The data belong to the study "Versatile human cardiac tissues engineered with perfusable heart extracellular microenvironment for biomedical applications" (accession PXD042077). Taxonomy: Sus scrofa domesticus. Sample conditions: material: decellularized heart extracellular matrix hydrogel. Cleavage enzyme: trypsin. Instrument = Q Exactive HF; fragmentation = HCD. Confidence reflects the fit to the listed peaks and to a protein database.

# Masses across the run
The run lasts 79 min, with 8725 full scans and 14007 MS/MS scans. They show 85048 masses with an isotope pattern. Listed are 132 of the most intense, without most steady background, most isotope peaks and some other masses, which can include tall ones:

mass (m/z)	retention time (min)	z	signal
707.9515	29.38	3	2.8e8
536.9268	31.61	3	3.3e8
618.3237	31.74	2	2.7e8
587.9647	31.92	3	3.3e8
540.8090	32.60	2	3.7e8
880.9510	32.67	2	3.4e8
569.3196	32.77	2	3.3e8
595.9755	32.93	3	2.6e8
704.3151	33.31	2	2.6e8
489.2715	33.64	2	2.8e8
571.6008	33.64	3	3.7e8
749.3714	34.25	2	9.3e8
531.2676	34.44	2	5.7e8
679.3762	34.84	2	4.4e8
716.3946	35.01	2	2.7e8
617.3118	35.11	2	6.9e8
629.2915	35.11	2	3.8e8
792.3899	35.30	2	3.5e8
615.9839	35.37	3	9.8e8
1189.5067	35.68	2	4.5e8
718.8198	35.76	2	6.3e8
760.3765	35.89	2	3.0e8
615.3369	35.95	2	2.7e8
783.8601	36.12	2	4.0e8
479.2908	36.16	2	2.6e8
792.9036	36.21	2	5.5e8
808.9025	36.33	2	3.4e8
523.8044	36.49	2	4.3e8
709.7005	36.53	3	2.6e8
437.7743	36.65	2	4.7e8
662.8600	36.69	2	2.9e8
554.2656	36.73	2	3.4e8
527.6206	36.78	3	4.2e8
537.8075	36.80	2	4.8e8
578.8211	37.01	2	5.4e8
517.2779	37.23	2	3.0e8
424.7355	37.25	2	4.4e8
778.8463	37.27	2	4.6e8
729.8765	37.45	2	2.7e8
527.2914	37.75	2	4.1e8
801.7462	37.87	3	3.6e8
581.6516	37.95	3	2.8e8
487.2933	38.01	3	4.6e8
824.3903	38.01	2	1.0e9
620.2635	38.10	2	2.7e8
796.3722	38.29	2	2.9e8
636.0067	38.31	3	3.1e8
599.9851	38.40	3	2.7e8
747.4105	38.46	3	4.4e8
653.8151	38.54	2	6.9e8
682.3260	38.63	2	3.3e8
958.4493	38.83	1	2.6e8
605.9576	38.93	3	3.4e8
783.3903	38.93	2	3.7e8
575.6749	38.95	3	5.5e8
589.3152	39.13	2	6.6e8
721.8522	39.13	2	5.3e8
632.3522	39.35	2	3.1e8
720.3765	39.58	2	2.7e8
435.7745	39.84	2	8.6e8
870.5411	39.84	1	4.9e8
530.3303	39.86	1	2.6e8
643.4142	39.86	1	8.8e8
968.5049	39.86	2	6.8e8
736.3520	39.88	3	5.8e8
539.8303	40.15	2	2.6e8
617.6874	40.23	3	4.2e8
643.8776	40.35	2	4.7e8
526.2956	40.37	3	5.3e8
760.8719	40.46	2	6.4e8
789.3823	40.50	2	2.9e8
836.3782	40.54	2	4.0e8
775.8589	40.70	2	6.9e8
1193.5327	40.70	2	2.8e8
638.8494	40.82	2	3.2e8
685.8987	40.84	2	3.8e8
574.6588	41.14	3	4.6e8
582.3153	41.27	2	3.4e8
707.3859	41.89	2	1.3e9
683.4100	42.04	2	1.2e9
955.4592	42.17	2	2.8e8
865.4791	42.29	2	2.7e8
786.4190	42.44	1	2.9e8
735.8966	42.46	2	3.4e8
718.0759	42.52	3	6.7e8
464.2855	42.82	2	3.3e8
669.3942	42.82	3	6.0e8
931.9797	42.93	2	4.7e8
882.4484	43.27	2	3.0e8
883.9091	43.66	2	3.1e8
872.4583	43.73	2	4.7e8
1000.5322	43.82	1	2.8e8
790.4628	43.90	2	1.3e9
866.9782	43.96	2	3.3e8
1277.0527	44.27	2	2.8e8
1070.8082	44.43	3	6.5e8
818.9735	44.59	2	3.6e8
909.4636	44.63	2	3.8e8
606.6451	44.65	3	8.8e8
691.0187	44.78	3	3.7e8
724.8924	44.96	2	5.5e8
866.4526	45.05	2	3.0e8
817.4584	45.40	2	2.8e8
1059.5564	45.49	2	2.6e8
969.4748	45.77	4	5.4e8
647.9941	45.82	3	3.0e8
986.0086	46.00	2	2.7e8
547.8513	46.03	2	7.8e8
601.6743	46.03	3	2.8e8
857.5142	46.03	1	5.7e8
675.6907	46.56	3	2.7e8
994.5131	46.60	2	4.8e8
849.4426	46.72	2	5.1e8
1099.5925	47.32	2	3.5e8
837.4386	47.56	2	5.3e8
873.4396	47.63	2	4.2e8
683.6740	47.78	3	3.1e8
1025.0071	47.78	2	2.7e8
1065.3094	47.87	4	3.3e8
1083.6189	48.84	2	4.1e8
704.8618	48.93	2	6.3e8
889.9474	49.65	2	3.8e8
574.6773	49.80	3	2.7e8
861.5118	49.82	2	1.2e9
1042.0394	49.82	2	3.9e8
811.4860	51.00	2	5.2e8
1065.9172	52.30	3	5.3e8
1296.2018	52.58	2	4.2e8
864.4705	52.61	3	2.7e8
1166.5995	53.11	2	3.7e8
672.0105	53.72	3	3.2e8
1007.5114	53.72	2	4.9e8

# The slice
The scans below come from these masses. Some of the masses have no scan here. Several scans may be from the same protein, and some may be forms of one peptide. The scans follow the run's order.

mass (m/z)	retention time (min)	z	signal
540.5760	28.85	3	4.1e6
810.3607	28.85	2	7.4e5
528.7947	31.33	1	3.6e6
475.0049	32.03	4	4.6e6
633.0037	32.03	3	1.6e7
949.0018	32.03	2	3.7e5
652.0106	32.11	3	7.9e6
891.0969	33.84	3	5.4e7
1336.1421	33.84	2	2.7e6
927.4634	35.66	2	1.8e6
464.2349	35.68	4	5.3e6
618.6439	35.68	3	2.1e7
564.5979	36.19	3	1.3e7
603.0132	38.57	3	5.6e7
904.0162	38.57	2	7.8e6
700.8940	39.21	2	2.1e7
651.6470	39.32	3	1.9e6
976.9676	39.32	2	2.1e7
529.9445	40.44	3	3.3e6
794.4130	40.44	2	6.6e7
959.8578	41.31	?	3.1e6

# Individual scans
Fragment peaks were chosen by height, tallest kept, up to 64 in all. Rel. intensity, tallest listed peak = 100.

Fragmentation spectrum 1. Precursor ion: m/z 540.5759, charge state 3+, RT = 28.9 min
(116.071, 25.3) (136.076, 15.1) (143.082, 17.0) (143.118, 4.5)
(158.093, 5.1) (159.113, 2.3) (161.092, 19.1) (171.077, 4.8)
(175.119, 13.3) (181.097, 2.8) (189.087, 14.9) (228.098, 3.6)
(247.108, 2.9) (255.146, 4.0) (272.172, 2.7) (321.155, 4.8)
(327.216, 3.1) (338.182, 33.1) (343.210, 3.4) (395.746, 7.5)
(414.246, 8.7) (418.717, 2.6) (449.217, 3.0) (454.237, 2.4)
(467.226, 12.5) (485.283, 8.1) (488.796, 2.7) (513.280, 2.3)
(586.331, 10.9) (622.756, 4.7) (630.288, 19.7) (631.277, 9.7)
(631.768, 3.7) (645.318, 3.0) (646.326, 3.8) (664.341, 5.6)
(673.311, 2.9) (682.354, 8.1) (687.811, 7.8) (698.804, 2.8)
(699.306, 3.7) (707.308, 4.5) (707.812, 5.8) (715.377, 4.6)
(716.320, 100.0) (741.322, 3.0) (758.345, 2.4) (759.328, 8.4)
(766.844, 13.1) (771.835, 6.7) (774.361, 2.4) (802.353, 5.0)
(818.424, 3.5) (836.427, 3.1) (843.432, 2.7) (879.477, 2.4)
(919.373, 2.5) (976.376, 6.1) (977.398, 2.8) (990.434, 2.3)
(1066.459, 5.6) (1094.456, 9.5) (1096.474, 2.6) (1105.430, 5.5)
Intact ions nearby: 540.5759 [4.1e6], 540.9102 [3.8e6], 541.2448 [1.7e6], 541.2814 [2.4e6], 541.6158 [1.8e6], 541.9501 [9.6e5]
Top hit: STGLREGC[+57.0215]EYEYR (confidence 0.99)
From: Titin (A0A8D0P1X1)
Peak assignments:
ion	m/z
y1 +R	175.119
y2 +Y	338.182
y3 +E	467.226
y4 +Y	630.288
y5 +E	759.328
y7 +GC[+57.0215]	976.376
y8 +E	1105.430
y10++ +LR	687.811
y11++ +G	716.320
y12++ +T	766.844
b2 +ST	189.087
b9	990.434
y1-NH3	158.093
y2-NH3	321.155
y3-H2O	449.217
y5-H2O	741.322
y9-NH3++	622.756
y11-NH3++	707.812
b2-H2O	171.077
b3-H2O	228.098
a2	161.092
internal-GLR	327.216
immonium Y	136.076
Another precursor seems to contribute: ELREPGPGAETAAAPR [z=3] - y2 272.172, y3 343.210, y4 414.246, y5 485.283, y6 586.331, b6 682.354, y7 715.377, b8 836.427, y9 843.432

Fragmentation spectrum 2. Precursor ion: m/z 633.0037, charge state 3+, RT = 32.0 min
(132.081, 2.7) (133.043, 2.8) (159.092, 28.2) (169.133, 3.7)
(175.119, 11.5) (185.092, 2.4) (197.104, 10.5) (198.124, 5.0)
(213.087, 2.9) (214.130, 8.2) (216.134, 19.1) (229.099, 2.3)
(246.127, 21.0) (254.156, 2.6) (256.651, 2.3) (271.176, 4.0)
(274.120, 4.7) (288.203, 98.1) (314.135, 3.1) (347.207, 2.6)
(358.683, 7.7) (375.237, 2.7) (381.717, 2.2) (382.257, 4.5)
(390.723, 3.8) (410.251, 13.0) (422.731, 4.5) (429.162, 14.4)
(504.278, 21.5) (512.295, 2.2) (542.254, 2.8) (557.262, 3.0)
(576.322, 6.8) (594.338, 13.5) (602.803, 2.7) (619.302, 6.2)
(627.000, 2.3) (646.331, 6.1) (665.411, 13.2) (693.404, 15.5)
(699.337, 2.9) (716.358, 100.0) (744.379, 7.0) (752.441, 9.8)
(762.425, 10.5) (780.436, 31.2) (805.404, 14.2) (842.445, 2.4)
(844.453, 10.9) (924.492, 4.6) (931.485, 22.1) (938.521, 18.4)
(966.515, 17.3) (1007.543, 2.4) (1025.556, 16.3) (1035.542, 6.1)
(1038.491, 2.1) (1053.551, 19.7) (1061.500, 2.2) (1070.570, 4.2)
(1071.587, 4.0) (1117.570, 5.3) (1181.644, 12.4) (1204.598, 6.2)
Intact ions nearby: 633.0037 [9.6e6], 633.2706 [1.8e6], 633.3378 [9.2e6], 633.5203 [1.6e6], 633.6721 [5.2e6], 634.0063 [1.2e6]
Top hit: GRPVPSVSWSKPDTDLR (confidence 0.99)
From: Titin (A0A8D0P1X1)
Peak assignments:
ion	m/z
y1 +R	175.119
y2 +L	288.203
y4 +TD	504.278
y5 +D	619.302
y6 +P	716.358
y6++	358.683
y7 +K	844.453
y7++	422.731
y8 +S	931.485
y9 +W	1117.570
y10 +S	1204.598
y10++	602.803
y13++ +PSV	744.379
y15++ +PV	842.445
b2 +GR	214.130
b4 +PV	410.251
b5++ +P	254.156
b6 +S	594.338
b7 +V	693.404
b7++	347.207
b8 +S	780.436
b8++	390.723
b9 +W	966.515
b10 +S	1053.551
b11 +K	1181.644
b15++	805.404
y2-NH3	271.176
y6-NH3	699.337
b2-NH3	197.104
b6-H2O	576.322
b8-H2O	762.425
b8-H2O++	381.717
b10-H2O	1035.542
a4	382.257
a7	665.411
a8	752.441
a9	938.521
a10	1025.556
prec-H2O+++	627.000
internal-PS	185.092
internal-SK-H2O	198.124
internal-PD	213.087
internal-SK	216.134
internal-SW	274.120
internal-PDT	314.135
internal-PDTD	429.162
immonium W	159.092

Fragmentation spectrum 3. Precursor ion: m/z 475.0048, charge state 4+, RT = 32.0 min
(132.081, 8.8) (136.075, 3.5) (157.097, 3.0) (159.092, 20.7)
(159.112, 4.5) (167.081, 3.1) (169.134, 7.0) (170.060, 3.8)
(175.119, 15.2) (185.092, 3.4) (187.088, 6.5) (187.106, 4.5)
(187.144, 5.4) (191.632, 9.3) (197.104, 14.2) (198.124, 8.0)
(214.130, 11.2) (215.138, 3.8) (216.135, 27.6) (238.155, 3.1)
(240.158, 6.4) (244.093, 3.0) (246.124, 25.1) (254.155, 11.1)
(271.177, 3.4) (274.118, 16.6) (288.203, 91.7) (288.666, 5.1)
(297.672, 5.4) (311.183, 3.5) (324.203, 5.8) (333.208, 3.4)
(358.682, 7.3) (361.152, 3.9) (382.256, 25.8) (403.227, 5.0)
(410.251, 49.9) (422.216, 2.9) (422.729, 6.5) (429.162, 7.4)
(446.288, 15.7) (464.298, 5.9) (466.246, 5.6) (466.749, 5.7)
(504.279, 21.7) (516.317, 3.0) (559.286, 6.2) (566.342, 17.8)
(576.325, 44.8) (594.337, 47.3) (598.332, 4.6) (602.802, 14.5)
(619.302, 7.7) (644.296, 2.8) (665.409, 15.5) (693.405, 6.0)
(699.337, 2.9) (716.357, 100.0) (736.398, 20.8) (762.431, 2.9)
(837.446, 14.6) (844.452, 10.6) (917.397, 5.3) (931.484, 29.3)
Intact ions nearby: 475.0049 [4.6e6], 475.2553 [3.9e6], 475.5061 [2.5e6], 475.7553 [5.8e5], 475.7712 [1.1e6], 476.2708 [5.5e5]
The same neutral mass as scan 2, in a different charge state and at about the same time. The peaks in common include that scan's y4, y5, y6, y6++, y7, y7++, y8 and y10++.
Top hit: GRPVPSVSWSKPDTDLR (confidence 0.99)
From: Titin (A0A8D0P1X1)
Peak assignments:
ion	m/z
y1 +R	175.119
y2 +L	288.203
y3 +D	403.227
y4 +T	504.279
y5 +D	619.302
y6 +P	716.357
y6++	358.682
y7 +K	844.452
y7++	422.729
y8 +S	931.484
y8++	466.246
y9++ +W	559.286
y10++ +S	602.802
b2 +GR	214.130
b3 +P	311.183
b4 +V	410.251
b5++ +P	254.155
b6 +S	594.337
b6++	297.672
b7 +V	693.405
y2-NH3	271.177
y6-NH3	699.337
b2-NH3	197.104
b6-H2O	576.325
b6-H2O++	288.666
b8-H2O	762.431
a4	382.256
a6	566.342
a7	665.409
internal-PS-CO	157.097
internal-SV-CO	159.112
internal-PS-H2O	167.081
internal-PS	185.092
internal-SV	187.106
internal-SK-H2O	198.124
internal-SK	216.135
internal-SW-CO	246.124
internal-SW	274.118
internal-SWS	361.152
internal-PDTD	429.162
immonium W	159.092
y8++ isotope	466.749

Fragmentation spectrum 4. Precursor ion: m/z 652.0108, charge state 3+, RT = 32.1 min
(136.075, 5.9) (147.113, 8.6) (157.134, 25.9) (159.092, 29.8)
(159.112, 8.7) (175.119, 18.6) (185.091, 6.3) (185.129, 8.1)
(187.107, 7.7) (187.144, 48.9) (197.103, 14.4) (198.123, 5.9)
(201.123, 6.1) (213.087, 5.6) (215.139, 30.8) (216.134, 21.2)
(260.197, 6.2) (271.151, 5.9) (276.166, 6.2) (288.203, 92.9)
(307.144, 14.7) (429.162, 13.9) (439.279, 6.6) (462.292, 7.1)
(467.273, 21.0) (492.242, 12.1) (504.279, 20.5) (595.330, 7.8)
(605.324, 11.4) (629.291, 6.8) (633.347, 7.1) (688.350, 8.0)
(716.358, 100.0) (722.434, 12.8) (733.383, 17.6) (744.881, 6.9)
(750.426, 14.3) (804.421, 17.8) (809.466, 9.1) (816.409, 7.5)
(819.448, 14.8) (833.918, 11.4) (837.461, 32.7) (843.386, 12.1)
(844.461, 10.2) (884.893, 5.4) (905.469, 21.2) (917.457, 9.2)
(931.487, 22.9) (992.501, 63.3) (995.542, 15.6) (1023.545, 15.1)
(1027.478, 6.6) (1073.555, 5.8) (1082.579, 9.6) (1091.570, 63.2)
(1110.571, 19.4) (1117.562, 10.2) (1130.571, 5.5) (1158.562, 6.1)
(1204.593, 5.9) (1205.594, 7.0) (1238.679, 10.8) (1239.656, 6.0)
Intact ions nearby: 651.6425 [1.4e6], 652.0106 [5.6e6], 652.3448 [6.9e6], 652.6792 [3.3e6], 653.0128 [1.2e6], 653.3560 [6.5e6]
Top hit: [+57.0215]-GRPVPSVSWSKPDTDLR (confidence 0.50); or anything else (confidence 0.50)
From: Titin (A0A8D0P1X1), if the peptide is right
Peak assignments:
ion	m/z
y1 +R	175.119
y2 +L	288.203
y4 +TD	504.279
y6 +PD	716.358
y7 +K	844.461
y8 +S	931.487
y9 +W	1117.562
y10 +S	1204.593
b2 +[+57.0215]-GR	271.151
b4 +PV	467.273
b7 +PSV	750.426
b8 +S	837.461
b9 +W	1023.545
b10 +S	1110.571
b11 +K	1238.679
b15++	833.918
b6-H2O	633.347
b8-H2O	819.448
a4	439.279
a7	722.434
a8	809.466
a9	995.542
a10	1082.579
internal-SV-CO	159.112
internal-PS	185.091
internal-SV	187.107
internal-SK-H2O	198.123
internal-PD	213.087
internal-SK	216.134
internal-PDTD	429.162
immonium W	159.092
y10 isotope	1205.594

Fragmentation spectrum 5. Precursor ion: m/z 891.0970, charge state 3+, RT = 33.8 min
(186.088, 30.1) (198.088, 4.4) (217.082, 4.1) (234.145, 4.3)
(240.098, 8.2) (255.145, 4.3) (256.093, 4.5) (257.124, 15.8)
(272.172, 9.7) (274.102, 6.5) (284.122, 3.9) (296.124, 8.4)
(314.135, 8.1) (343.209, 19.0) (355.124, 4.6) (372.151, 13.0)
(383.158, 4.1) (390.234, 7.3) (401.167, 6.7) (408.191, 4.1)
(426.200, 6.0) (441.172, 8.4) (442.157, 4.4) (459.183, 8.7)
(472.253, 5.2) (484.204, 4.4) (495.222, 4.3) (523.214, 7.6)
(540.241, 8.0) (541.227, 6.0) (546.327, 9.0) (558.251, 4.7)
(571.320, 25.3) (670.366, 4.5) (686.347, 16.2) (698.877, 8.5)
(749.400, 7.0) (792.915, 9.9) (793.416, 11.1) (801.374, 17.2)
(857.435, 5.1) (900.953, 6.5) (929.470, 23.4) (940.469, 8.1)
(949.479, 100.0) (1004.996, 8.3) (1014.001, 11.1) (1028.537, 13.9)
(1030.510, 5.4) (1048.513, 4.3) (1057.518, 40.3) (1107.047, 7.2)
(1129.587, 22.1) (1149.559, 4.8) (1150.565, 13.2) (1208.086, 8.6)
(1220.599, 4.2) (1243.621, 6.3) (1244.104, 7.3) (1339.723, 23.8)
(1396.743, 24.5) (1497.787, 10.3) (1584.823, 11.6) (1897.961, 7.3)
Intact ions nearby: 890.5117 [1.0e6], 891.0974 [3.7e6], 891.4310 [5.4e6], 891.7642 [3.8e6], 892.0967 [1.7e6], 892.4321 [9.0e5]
Top hit: NAADSVSEPSESTGPITVKDDVEAPR (confidence 0.99)
From: Titin (A0A8D0P1X1)
Peak assignments:
ion	m/z
y2 +PR	272.172
y3 +A	343.209
y4 +E	472.253
y5 +V	571.320
y6 +D	686.347
y7 +D	801.374
y8 +K	929.470
y9 +V	1028.537
y10 +T	1129.587
y12 +PI	1339.723
y12++	670.366
y13 +G	1396.743
y13++	698.877
y14 +T	1497.787
y14++	749.400
y15 +S	1584.823
y15++	792.915
y16++ +E	857.435
y17++ +S	900.953
y18 +P	1897.961
y18++	949.479
y19++ +E	1014.001
y20++ +S	1057.518
y21++ +V	1107.047
y22++ +S	1150.565
y23++ +D	1208.086
b2 +NA	186.088
b3 +A	257.124
b4 +D	372.151
b5 +S	459.183
b6 +V	558.251
y2-NH3	255.145
y18-H2O++	940.469
y19-H2O++	1004.996
y20-H2O++	1048.513
b3-NH3	240.098
b4-NH3	355.124
b5-H2O	441.172
b5-NH3	442.157
b6-H2O	540.241
b6-NH3	541.227
internal-SE	217.082
internal-ADS-H2O	256.093
internal-ADS	274.102
internal-SEP-H2O	296.124
internal-SEP	314.135
internal-SEPS	401.167
y15++ isotope	793.416

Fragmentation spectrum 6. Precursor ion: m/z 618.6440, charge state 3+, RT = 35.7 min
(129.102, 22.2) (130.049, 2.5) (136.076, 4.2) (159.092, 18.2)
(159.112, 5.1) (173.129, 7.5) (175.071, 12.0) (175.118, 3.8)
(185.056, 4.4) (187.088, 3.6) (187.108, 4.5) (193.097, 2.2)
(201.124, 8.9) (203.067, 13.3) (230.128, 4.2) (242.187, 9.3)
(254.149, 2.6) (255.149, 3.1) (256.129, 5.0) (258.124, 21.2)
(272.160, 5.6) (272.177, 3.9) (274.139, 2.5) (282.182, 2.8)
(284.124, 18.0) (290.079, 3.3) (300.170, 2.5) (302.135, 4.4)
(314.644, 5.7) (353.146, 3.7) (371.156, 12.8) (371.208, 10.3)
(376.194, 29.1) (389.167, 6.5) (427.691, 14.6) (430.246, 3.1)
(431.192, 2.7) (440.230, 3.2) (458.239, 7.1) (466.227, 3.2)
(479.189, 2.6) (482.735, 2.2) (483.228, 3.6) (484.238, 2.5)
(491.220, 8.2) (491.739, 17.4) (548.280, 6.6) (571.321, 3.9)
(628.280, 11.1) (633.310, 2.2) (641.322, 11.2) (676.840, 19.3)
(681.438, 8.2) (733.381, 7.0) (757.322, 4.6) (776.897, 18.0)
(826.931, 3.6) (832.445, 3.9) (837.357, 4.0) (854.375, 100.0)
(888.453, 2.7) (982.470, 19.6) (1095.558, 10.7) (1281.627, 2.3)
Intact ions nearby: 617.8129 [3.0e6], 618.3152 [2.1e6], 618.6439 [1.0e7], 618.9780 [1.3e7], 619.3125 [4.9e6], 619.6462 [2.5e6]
Top hit: DSVSLAWLKPEHDGGSR (confidence 0.99)
From: Titin (A0A8D0P1X1)
Peak assignments:
ion	m/z
y1 +R	175.118
y4 +GGS	376.194
y5 +D	491.220
y6 +H	628.280
y6++	314.644
y7 +E	757.322
y8 +P	854.375
y8++	427.691
y9 +K	982.470
y9++	491.739
y10 +L	1095.558
y10++	548.280
y11 +W	1281.627
y11++	641.322
y12++ +A	676.840
y13++ +L	733.381
y14++ +S	776.897
b2 +DS	203.067
b3 +V	302.135
b4 +S	389.167
y9-H2O++	482.735
y9-NH3++	483.228
b2-H2O	185.056
b3-H2O	284.124
b4-H2O	371.156
b5-H2O	484.238
a2	175.071
a3	274.139
internal-SV-CO	159.112
internal-SL-CO	173.129
internal-SV	187.108
internal-SL	201.124
internal-AW-CO	230.128
internal-LK	242.187
internal-SLA-H2O	254.149
internal-AW	258.124
internal-SLA	272.160
internal-WL-CO	272.177
internal-WL	300.170
internal-LAW	371.208
internal-SLAW	458.239
internal-PEHD	479.189
immonium W	159.092

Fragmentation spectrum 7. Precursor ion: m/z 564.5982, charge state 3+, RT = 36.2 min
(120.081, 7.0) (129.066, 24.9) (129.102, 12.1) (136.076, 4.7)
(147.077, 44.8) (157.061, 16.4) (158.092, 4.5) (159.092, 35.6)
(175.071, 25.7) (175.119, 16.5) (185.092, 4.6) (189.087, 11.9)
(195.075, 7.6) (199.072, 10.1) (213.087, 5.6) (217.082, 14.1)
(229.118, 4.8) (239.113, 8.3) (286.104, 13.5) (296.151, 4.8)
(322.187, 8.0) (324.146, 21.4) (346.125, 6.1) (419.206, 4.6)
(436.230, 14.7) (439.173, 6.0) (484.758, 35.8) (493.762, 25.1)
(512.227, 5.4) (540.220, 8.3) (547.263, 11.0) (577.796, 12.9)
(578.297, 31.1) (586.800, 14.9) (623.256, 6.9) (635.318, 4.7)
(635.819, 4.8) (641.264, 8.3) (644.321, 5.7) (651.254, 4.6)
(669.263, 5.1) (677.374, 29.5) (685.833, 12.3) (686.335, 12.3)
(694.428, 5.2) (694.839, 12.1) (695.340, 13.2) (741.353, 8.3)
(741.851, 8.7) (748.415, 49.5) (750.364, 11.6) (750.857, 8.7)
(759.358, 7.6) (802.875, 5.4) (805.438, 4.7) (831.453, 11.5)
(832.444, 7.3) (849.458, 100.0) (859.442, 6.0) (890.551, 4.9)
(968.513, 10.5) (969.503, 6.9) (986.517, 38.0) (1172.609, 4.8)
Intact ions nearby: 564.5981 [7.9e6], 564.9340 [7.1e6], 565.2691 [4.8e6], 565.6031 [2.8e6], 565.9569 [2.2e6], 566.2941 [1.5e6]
Top hit: SSETDWHTAIQNFR (confidence 0.99)
From: Titin (A0A8D0P1X1)
Peak assignments:
ion	m/z
y1 +R	175.119
y2 +F	322.187
y3 +N	436.230
y5 +IQ	677.374
y6 +A	748.415
y7 +T	849.458
y8 +H	986.517
y8++	493.762
y9 +W	1172.609
y9++	586.800
y10++ +D	644.321
y11++ +T	694.839
y12++ +E	759.358
y13++ +S	802.875
b2 +SS	175.071
y1-NH3	158.092
y3-NH3	419.206
y4-NH3	547.263
y7-H2O	831.453
y8-H2O	968.513
y8-H2O++	484.758
y9-H2O++	577.796
y10-H2O++	635.318
y11-H2O++	685.833
y11-NH3++	686.335
y12-H2O++	750.364
y12-NH3++	750.857
b2-H2O	157.061
b3-H2O	286.104
a2	147.077
internal-SE-CO	189.087
internal-SE-H2O	199.072
internal-SE	217.082
internal-HT	239.113
internal-WH-CO	296.151
internal-WH	324.146
internal-ETD	346.125
internal-DWH	439.173
internal-TDWH	540.220
immonium F	120.081
immonium W	159.092
y10-H2O++ isotope	635.819
y11++ isotope	695.340

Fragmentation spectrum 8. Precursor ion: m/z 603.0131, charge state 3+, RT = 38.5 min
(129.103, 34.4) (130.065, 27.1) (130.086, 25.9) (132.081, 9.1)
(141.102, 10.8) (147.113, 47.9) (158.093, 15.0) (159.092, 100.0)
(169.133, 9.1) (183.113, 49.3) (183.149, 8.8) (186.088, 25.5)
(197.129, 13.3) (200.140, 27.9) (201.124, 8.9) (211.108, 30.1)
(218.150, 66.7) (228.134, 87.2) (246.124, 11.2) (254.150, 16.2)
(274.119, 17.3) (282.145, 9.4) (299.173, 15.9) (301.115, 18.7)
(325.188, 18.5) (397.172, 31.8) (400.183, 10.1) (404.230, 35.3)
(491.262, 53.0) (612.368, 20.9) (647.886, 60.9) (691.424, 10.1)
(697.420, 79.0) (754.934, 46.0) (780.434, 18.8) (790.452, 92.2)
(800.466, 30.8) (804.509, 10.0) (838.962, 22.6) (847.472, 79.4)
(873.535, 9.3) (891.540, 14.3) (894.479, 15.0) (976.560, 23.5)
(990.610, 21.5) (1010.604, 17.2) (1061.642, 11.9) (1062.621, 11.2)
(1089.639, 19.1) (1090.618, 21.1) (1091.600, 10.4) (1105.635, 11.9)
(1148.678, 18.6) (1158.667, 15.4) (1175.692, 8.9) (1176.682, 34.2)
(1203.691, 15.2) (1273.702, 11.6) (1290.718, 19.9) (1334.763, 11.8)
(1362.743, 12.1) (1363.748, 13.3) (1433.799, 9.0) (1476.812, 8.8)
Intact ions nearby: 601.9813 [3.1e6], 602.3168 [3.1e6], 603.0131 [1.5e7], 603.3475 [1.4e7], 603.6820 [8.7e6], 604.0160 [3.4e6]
Top hit: INADVAGRPLPVISWAK (confidence 0.99)
From: Titin (A0A8D0P1X1)
Peak assignments:
ion	m/z
y1 +K	147.113
y2 +A	218.150
y3 +W	404.230
y4 +S	491.262
y7 +PVI	800.466
y9 +PL	1010.604
y11++ +GR	612.368
y12++ +A	647.886
y13++ +V	697.420
y14++ +D	754.934
y15++ +A	790.452
y16++ +N	847.472
b2 +IN	228.134
b3 +A	299.173
b9	894.479
b12 +LPV	1203.691
y1-H2O	129.103
y1-NH3	130.086
y2-NH3	201.124
y16-NH3++	838.962
b2-NH3	211.108
b3-NH3	282.145
b4-NH3	397.172
a2	200.140
a12	1175.692
internal-NA-CO	158.093
internal-PV-CO	169.133
internal-NA	186.088
internal-PV	197.129
internal-SW-CO	246.124
internal-SW	274.119
internal-NAD	301.115
internal-NADV	400.183
immonium W	159.092

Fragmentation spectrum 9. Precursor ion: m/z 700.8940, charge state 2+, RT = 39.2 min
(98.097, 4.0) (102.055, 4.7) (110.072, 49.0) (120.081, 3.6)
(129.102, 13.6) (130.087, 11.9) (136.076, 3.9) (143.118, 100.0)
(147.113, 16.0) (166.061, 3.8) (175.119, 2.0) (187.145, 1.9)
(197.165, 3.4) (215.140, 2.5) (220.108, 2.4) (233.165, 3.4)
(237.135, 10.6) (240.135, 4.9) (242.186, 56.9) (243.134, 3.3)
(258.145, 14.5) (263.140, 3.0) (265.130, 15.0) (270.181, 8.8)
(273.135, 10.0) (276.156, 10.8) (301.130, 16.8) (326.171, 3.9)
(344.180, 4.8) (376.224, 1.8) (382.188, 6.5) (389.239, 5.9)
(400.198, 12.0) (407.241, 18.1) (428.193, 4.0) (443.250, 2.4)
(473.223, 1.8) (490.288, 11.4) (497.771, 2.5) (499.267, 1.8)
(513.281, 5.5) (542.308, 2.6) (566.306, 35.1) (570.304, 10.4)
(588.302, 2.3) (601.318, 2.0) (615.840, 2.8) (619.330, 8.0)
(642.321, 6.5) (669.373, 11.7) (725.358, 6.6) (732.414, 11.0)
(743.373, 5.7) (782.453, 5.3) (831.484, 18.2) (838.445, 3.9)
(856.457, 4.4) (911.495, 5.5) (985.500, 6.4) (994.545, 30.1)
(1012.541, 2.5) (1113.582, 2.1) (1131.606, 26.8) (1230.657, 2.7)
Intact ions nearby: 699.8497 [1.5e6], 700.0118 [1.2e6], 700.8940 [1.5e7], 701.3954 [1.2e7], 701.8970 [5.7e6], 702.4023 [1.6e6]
Top hit: [+57.0215]-IVHYVIETLEK (confidence 0.80); or anything else (confidence 0.20)
From: Titin (A0A8D0P1X1), if the peptide is right
Peak assignments:
ion	m/z
y1 +K	147.113
y2 +E	276.156
y3 +L	389.239
y4 +T	490.288
y5 +E	619.330
y6 +I	732.414
y7 +V	831.484
y8 +Y	994.545
y9 +H	1131.606
y9++	566.306
y10++ +V	615.840
b2 +[+57.0215]-IV	270.181
b3 +H	407.241
b4 +Y	570.304
b5 +V	669.373
b6 +I	782.453
b7 +E	911.495
b8 +T	1012.541
y1-H2O	129.102
y1-NH3	130.087
y2-H2O	258.145
y5-H2O	601.318
a1	143.118
a2	242.186
a4	542.308
internal-TL-CO	187.145
internal-TL	215.140
internal-VH	237.135
internal-IE	243.134
internal-YV	263.140
internal-HY-CO	273.135
internal-HY	301.130
internal-IET-H2O	326.171
internal-IET	344.180
internal-YVI	376.224
internal-VHY	400.198
internal-VIET	443.250
internal-ETLE	473.223
internal-VHYV	499.267
internal-HYVI	513.281
immonium E	102.055
immonium H	110.072
immonium Y	136.076

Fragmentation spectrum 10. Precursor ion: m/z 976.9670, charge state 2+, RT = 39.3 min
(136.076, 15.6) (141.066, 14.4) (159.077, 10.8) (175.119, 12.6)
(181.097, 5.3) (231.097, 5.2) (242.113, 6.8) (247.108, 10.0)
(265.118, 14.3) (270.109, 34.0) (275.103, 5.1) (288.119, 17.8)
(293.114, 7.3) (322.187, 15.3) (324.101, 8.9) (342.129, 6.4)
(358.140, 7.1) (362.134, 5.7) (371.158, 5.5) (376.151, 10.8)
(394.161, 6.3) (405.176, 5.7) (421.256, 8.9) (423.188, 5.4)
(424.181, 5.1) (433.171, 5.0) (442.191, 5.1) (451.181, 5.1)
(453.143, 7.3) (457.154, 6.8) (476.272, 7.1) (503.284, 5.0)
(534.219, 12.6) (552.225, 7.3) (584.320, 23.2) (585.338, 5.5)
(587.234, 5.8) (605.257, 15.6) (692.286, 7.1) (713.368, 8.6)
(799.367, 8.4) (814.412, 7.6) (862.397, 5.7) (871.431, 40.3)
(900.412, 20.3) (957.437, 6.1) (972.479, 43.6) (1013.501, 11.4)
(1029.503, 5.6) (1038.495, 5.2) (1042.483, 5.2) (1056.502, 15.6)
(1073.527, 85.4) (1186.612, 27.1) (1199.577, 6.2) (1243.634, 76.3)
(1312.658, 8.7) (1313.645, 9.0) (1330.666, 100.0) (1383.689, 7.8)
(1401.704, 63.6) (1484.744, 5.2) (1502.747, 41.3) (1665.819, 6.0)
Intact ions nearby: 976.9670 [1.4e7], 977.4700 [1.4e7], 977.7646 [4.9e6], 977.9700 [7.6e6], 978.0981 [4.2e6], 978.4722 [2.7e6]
Top hit: GTEYTASGLTTGTEYVFR (confidence 0.99)
From: Titin (A0A8D0P1X1)
Peak assignments:
ion	m/z
y1 +R	175.119
y2 +F	322.187
y3 +V	421.256
y4 +Y	584.320
y5 +E	713.368
y6 +T	814.412
y7 +G	871.431
y8 +T	972.479
y9 +T	1073.527
y10 +L	1186.612
y11 +G	1243.634
y12 +S	1330.666
y13 +A	1401.704
y14 +T	1502.747
y15 +Y	1665.819
b2 +GT	159.077
b3 +E	288.119
b4 +Y	451.181
b5 +T	552.225
y9-NH3	1056.502
y12-H2O	1312.658
y12-NH3	1313.645
y13-H2O	1383.689
y14-H2O	1484.744
b2-H2O	141.066
b3-H2O	270.109
b4-H2O	433.171
b5-H2O	534.219
b6-H2O	605.257
b7-H2O	692.286
b9-H2O	862.397
a4	423.188
internal-TE	231.097
internal-YT-H2O	247.108
internal-YT	265.118
internal-EY-H2O	275.103
internal-EY	293.114
internal-TEY-H2O	376.151
internal-TEY	394.161
immonium Y	136.076

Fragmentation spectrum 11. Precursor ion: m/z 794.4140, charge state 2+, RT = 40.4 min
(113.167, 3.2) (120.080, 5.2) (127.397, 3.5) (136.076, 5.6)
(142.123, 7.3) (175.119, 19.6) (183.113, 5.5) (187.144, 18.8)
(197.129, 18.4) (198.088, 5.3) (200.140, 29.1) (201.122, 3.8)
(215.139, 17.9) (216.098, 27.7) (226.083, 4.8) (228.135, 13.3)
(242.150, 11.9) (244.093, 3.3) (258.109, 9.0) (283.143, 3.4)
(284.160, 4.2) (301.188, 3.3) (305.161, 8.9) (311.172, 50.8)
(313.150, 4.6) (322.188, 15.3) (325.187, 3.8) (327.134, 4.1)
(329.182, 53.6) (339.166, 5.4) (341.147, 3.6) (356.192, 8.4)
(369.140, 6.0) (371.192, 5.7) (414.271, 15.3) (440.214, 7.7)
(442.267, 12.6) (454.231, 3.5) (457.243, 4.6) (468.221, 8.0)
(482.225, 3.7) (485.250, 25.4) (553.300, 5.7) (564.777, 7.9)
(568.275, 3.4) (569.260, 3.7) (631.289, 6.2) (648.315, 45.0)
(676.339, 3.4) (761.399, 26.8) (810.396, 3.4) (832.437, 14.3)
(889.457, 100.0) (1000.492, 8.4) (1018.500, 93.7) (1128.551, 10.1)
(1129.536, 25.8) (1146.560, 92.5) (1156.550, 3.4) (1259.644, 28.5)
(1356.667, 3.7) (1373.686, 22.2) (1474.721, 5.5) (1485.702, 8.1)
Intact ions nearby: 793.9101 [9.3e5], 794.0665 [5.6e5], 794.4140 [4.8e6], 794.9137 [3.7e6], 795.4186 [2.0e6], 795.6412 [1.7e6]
Top hit: ITNLQEGAIYYFR (confidence 0.99)
From: Titin (A0A8D0P1X1)
Peak assignments:
ion	m/z
y1 +R	175.119
y2 +F	322.188
y3 +Y	485.250
y4 +Y	648.315
y5 +I	761.399
y6 +A	832.437
y7 +G	889.457
y8 +E	1018.500
y9 +Q	1146.560
y10 +L	1259.644
y11 +N	1373.686
y12 +T	1474.721
b2 +IT	215.139
b3 +N	329.182
b4 +L	442.267
y2-NH3	305.161
y3-NH3	468.221
y4-NH3	631.289
y8-H2O	1000.492
y9-H2O	1128.551
y9-NH3	1129.536
y9-H2O++	564.777
y11-NH3	1356.667
b2-H2O	197.129
b3-H2O	311.172
b5-NH3	553.300
b8-NH3	810.396
a2	187.144
a3	301.188
a4	414.271
internal-TN-H2O	198.088
internal-NL-CO	200.140
internal-TN	216.098
internal-NL	228.135
internal-LQ	242.150
internal-QE	258.109
internal-YY	327.134
internal-NLQ	356.192
internal-LQE	371.192
internal-TNLQ	457.243
immonium F	120.080
immonium Y	136.076

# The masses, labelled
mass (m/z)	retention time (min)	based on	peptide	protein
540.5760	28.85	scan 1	STGLREGC[+57.0215]EYEYR	Titin (A0A8D0P1X1)
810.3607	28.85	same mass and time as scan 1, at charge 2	STGLREGC[+57.0215]EYEYR	Titin (A0A8D0P1X1)
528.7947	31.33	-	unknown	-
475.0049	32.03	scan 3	GRPVPSVSWSKPDTDLR	Titin (A0A8D0P1X1)
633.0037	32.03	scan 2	GRPVPSVSWSKPDTDLR	Titin (A0A8D0P1X1)
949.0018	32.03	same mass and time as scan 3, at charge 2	GRPVPSVSWSKPDTDLR	Titin (A0A8D0P1X1)
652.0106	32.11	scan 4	[+57.0215]-GRPVPSVSWSKPDTDLR (only a guess)	Titin (A0A8D0P1X1), if the peptide is right
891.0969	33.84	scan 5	NAADSVSEPSESTGPITVKDDVEAPR	Titin (A0A8D0P1X1)
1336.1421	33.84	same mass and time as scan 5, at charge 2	NAADSVSEPSESTGPITVKDDVEAPR	Titin (A0A8D0P1X1)
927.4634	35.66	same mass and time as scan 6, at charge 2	DSVSLAWLKPEHDGGSR	Titin (A0A8D0P1X1)
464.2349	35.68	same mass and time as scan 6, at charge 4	DSVSLAWLKPEHDGGSR	Titin (A0A8D0P1X1)
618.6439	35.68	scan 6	DSVSLAWLKPEHDGGSR	Titin (A0A8D0P1X1)
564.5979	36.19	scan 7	SSETDWHTAIQNFR	Titin (A0A8D0P1X1)
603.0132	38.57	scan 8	INADVAGRPLPVISWAK	Titin (A0A8D0P1X1)
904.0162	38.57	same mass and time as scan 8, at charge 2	INADVAGRPLPVISWAK	Titin (A0A8D0P1X1)
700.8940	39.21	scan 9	[+57.0215]-IVHYVIETLEK (uncertain)	Titin (A0A8D0P1X1), if the peptide is right
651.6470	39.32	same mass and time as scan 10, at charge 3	GTEYTASGLTTGTEYVFR	Titin (A0A8D0P1X1)
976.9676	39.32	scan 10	GTEYTASGLTTGTEYVFR	Titin (A0A8D0P1X1)
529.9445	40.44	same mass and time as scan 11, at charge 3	ITNLQEGAIYYFR	Titin (A0A8D0P1X1)
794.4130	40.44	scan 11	ITNLQEGAIYYFR	Titin (A0A8D0P1X1)
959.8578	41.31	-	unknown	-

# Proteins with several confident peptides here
- Scans 1, 2, 3, 5, 6, 7, 8, 10 and 11: 8 peptides of Titin (A0A8D0P1X1). These scans cover residues 19371-19396, 19417-19433, 19652-19664, 19733-19764, 19820-19836, 19946-19958 and 19997-20013 of its 27034 residues. Scans 4 and 9 may belong here too.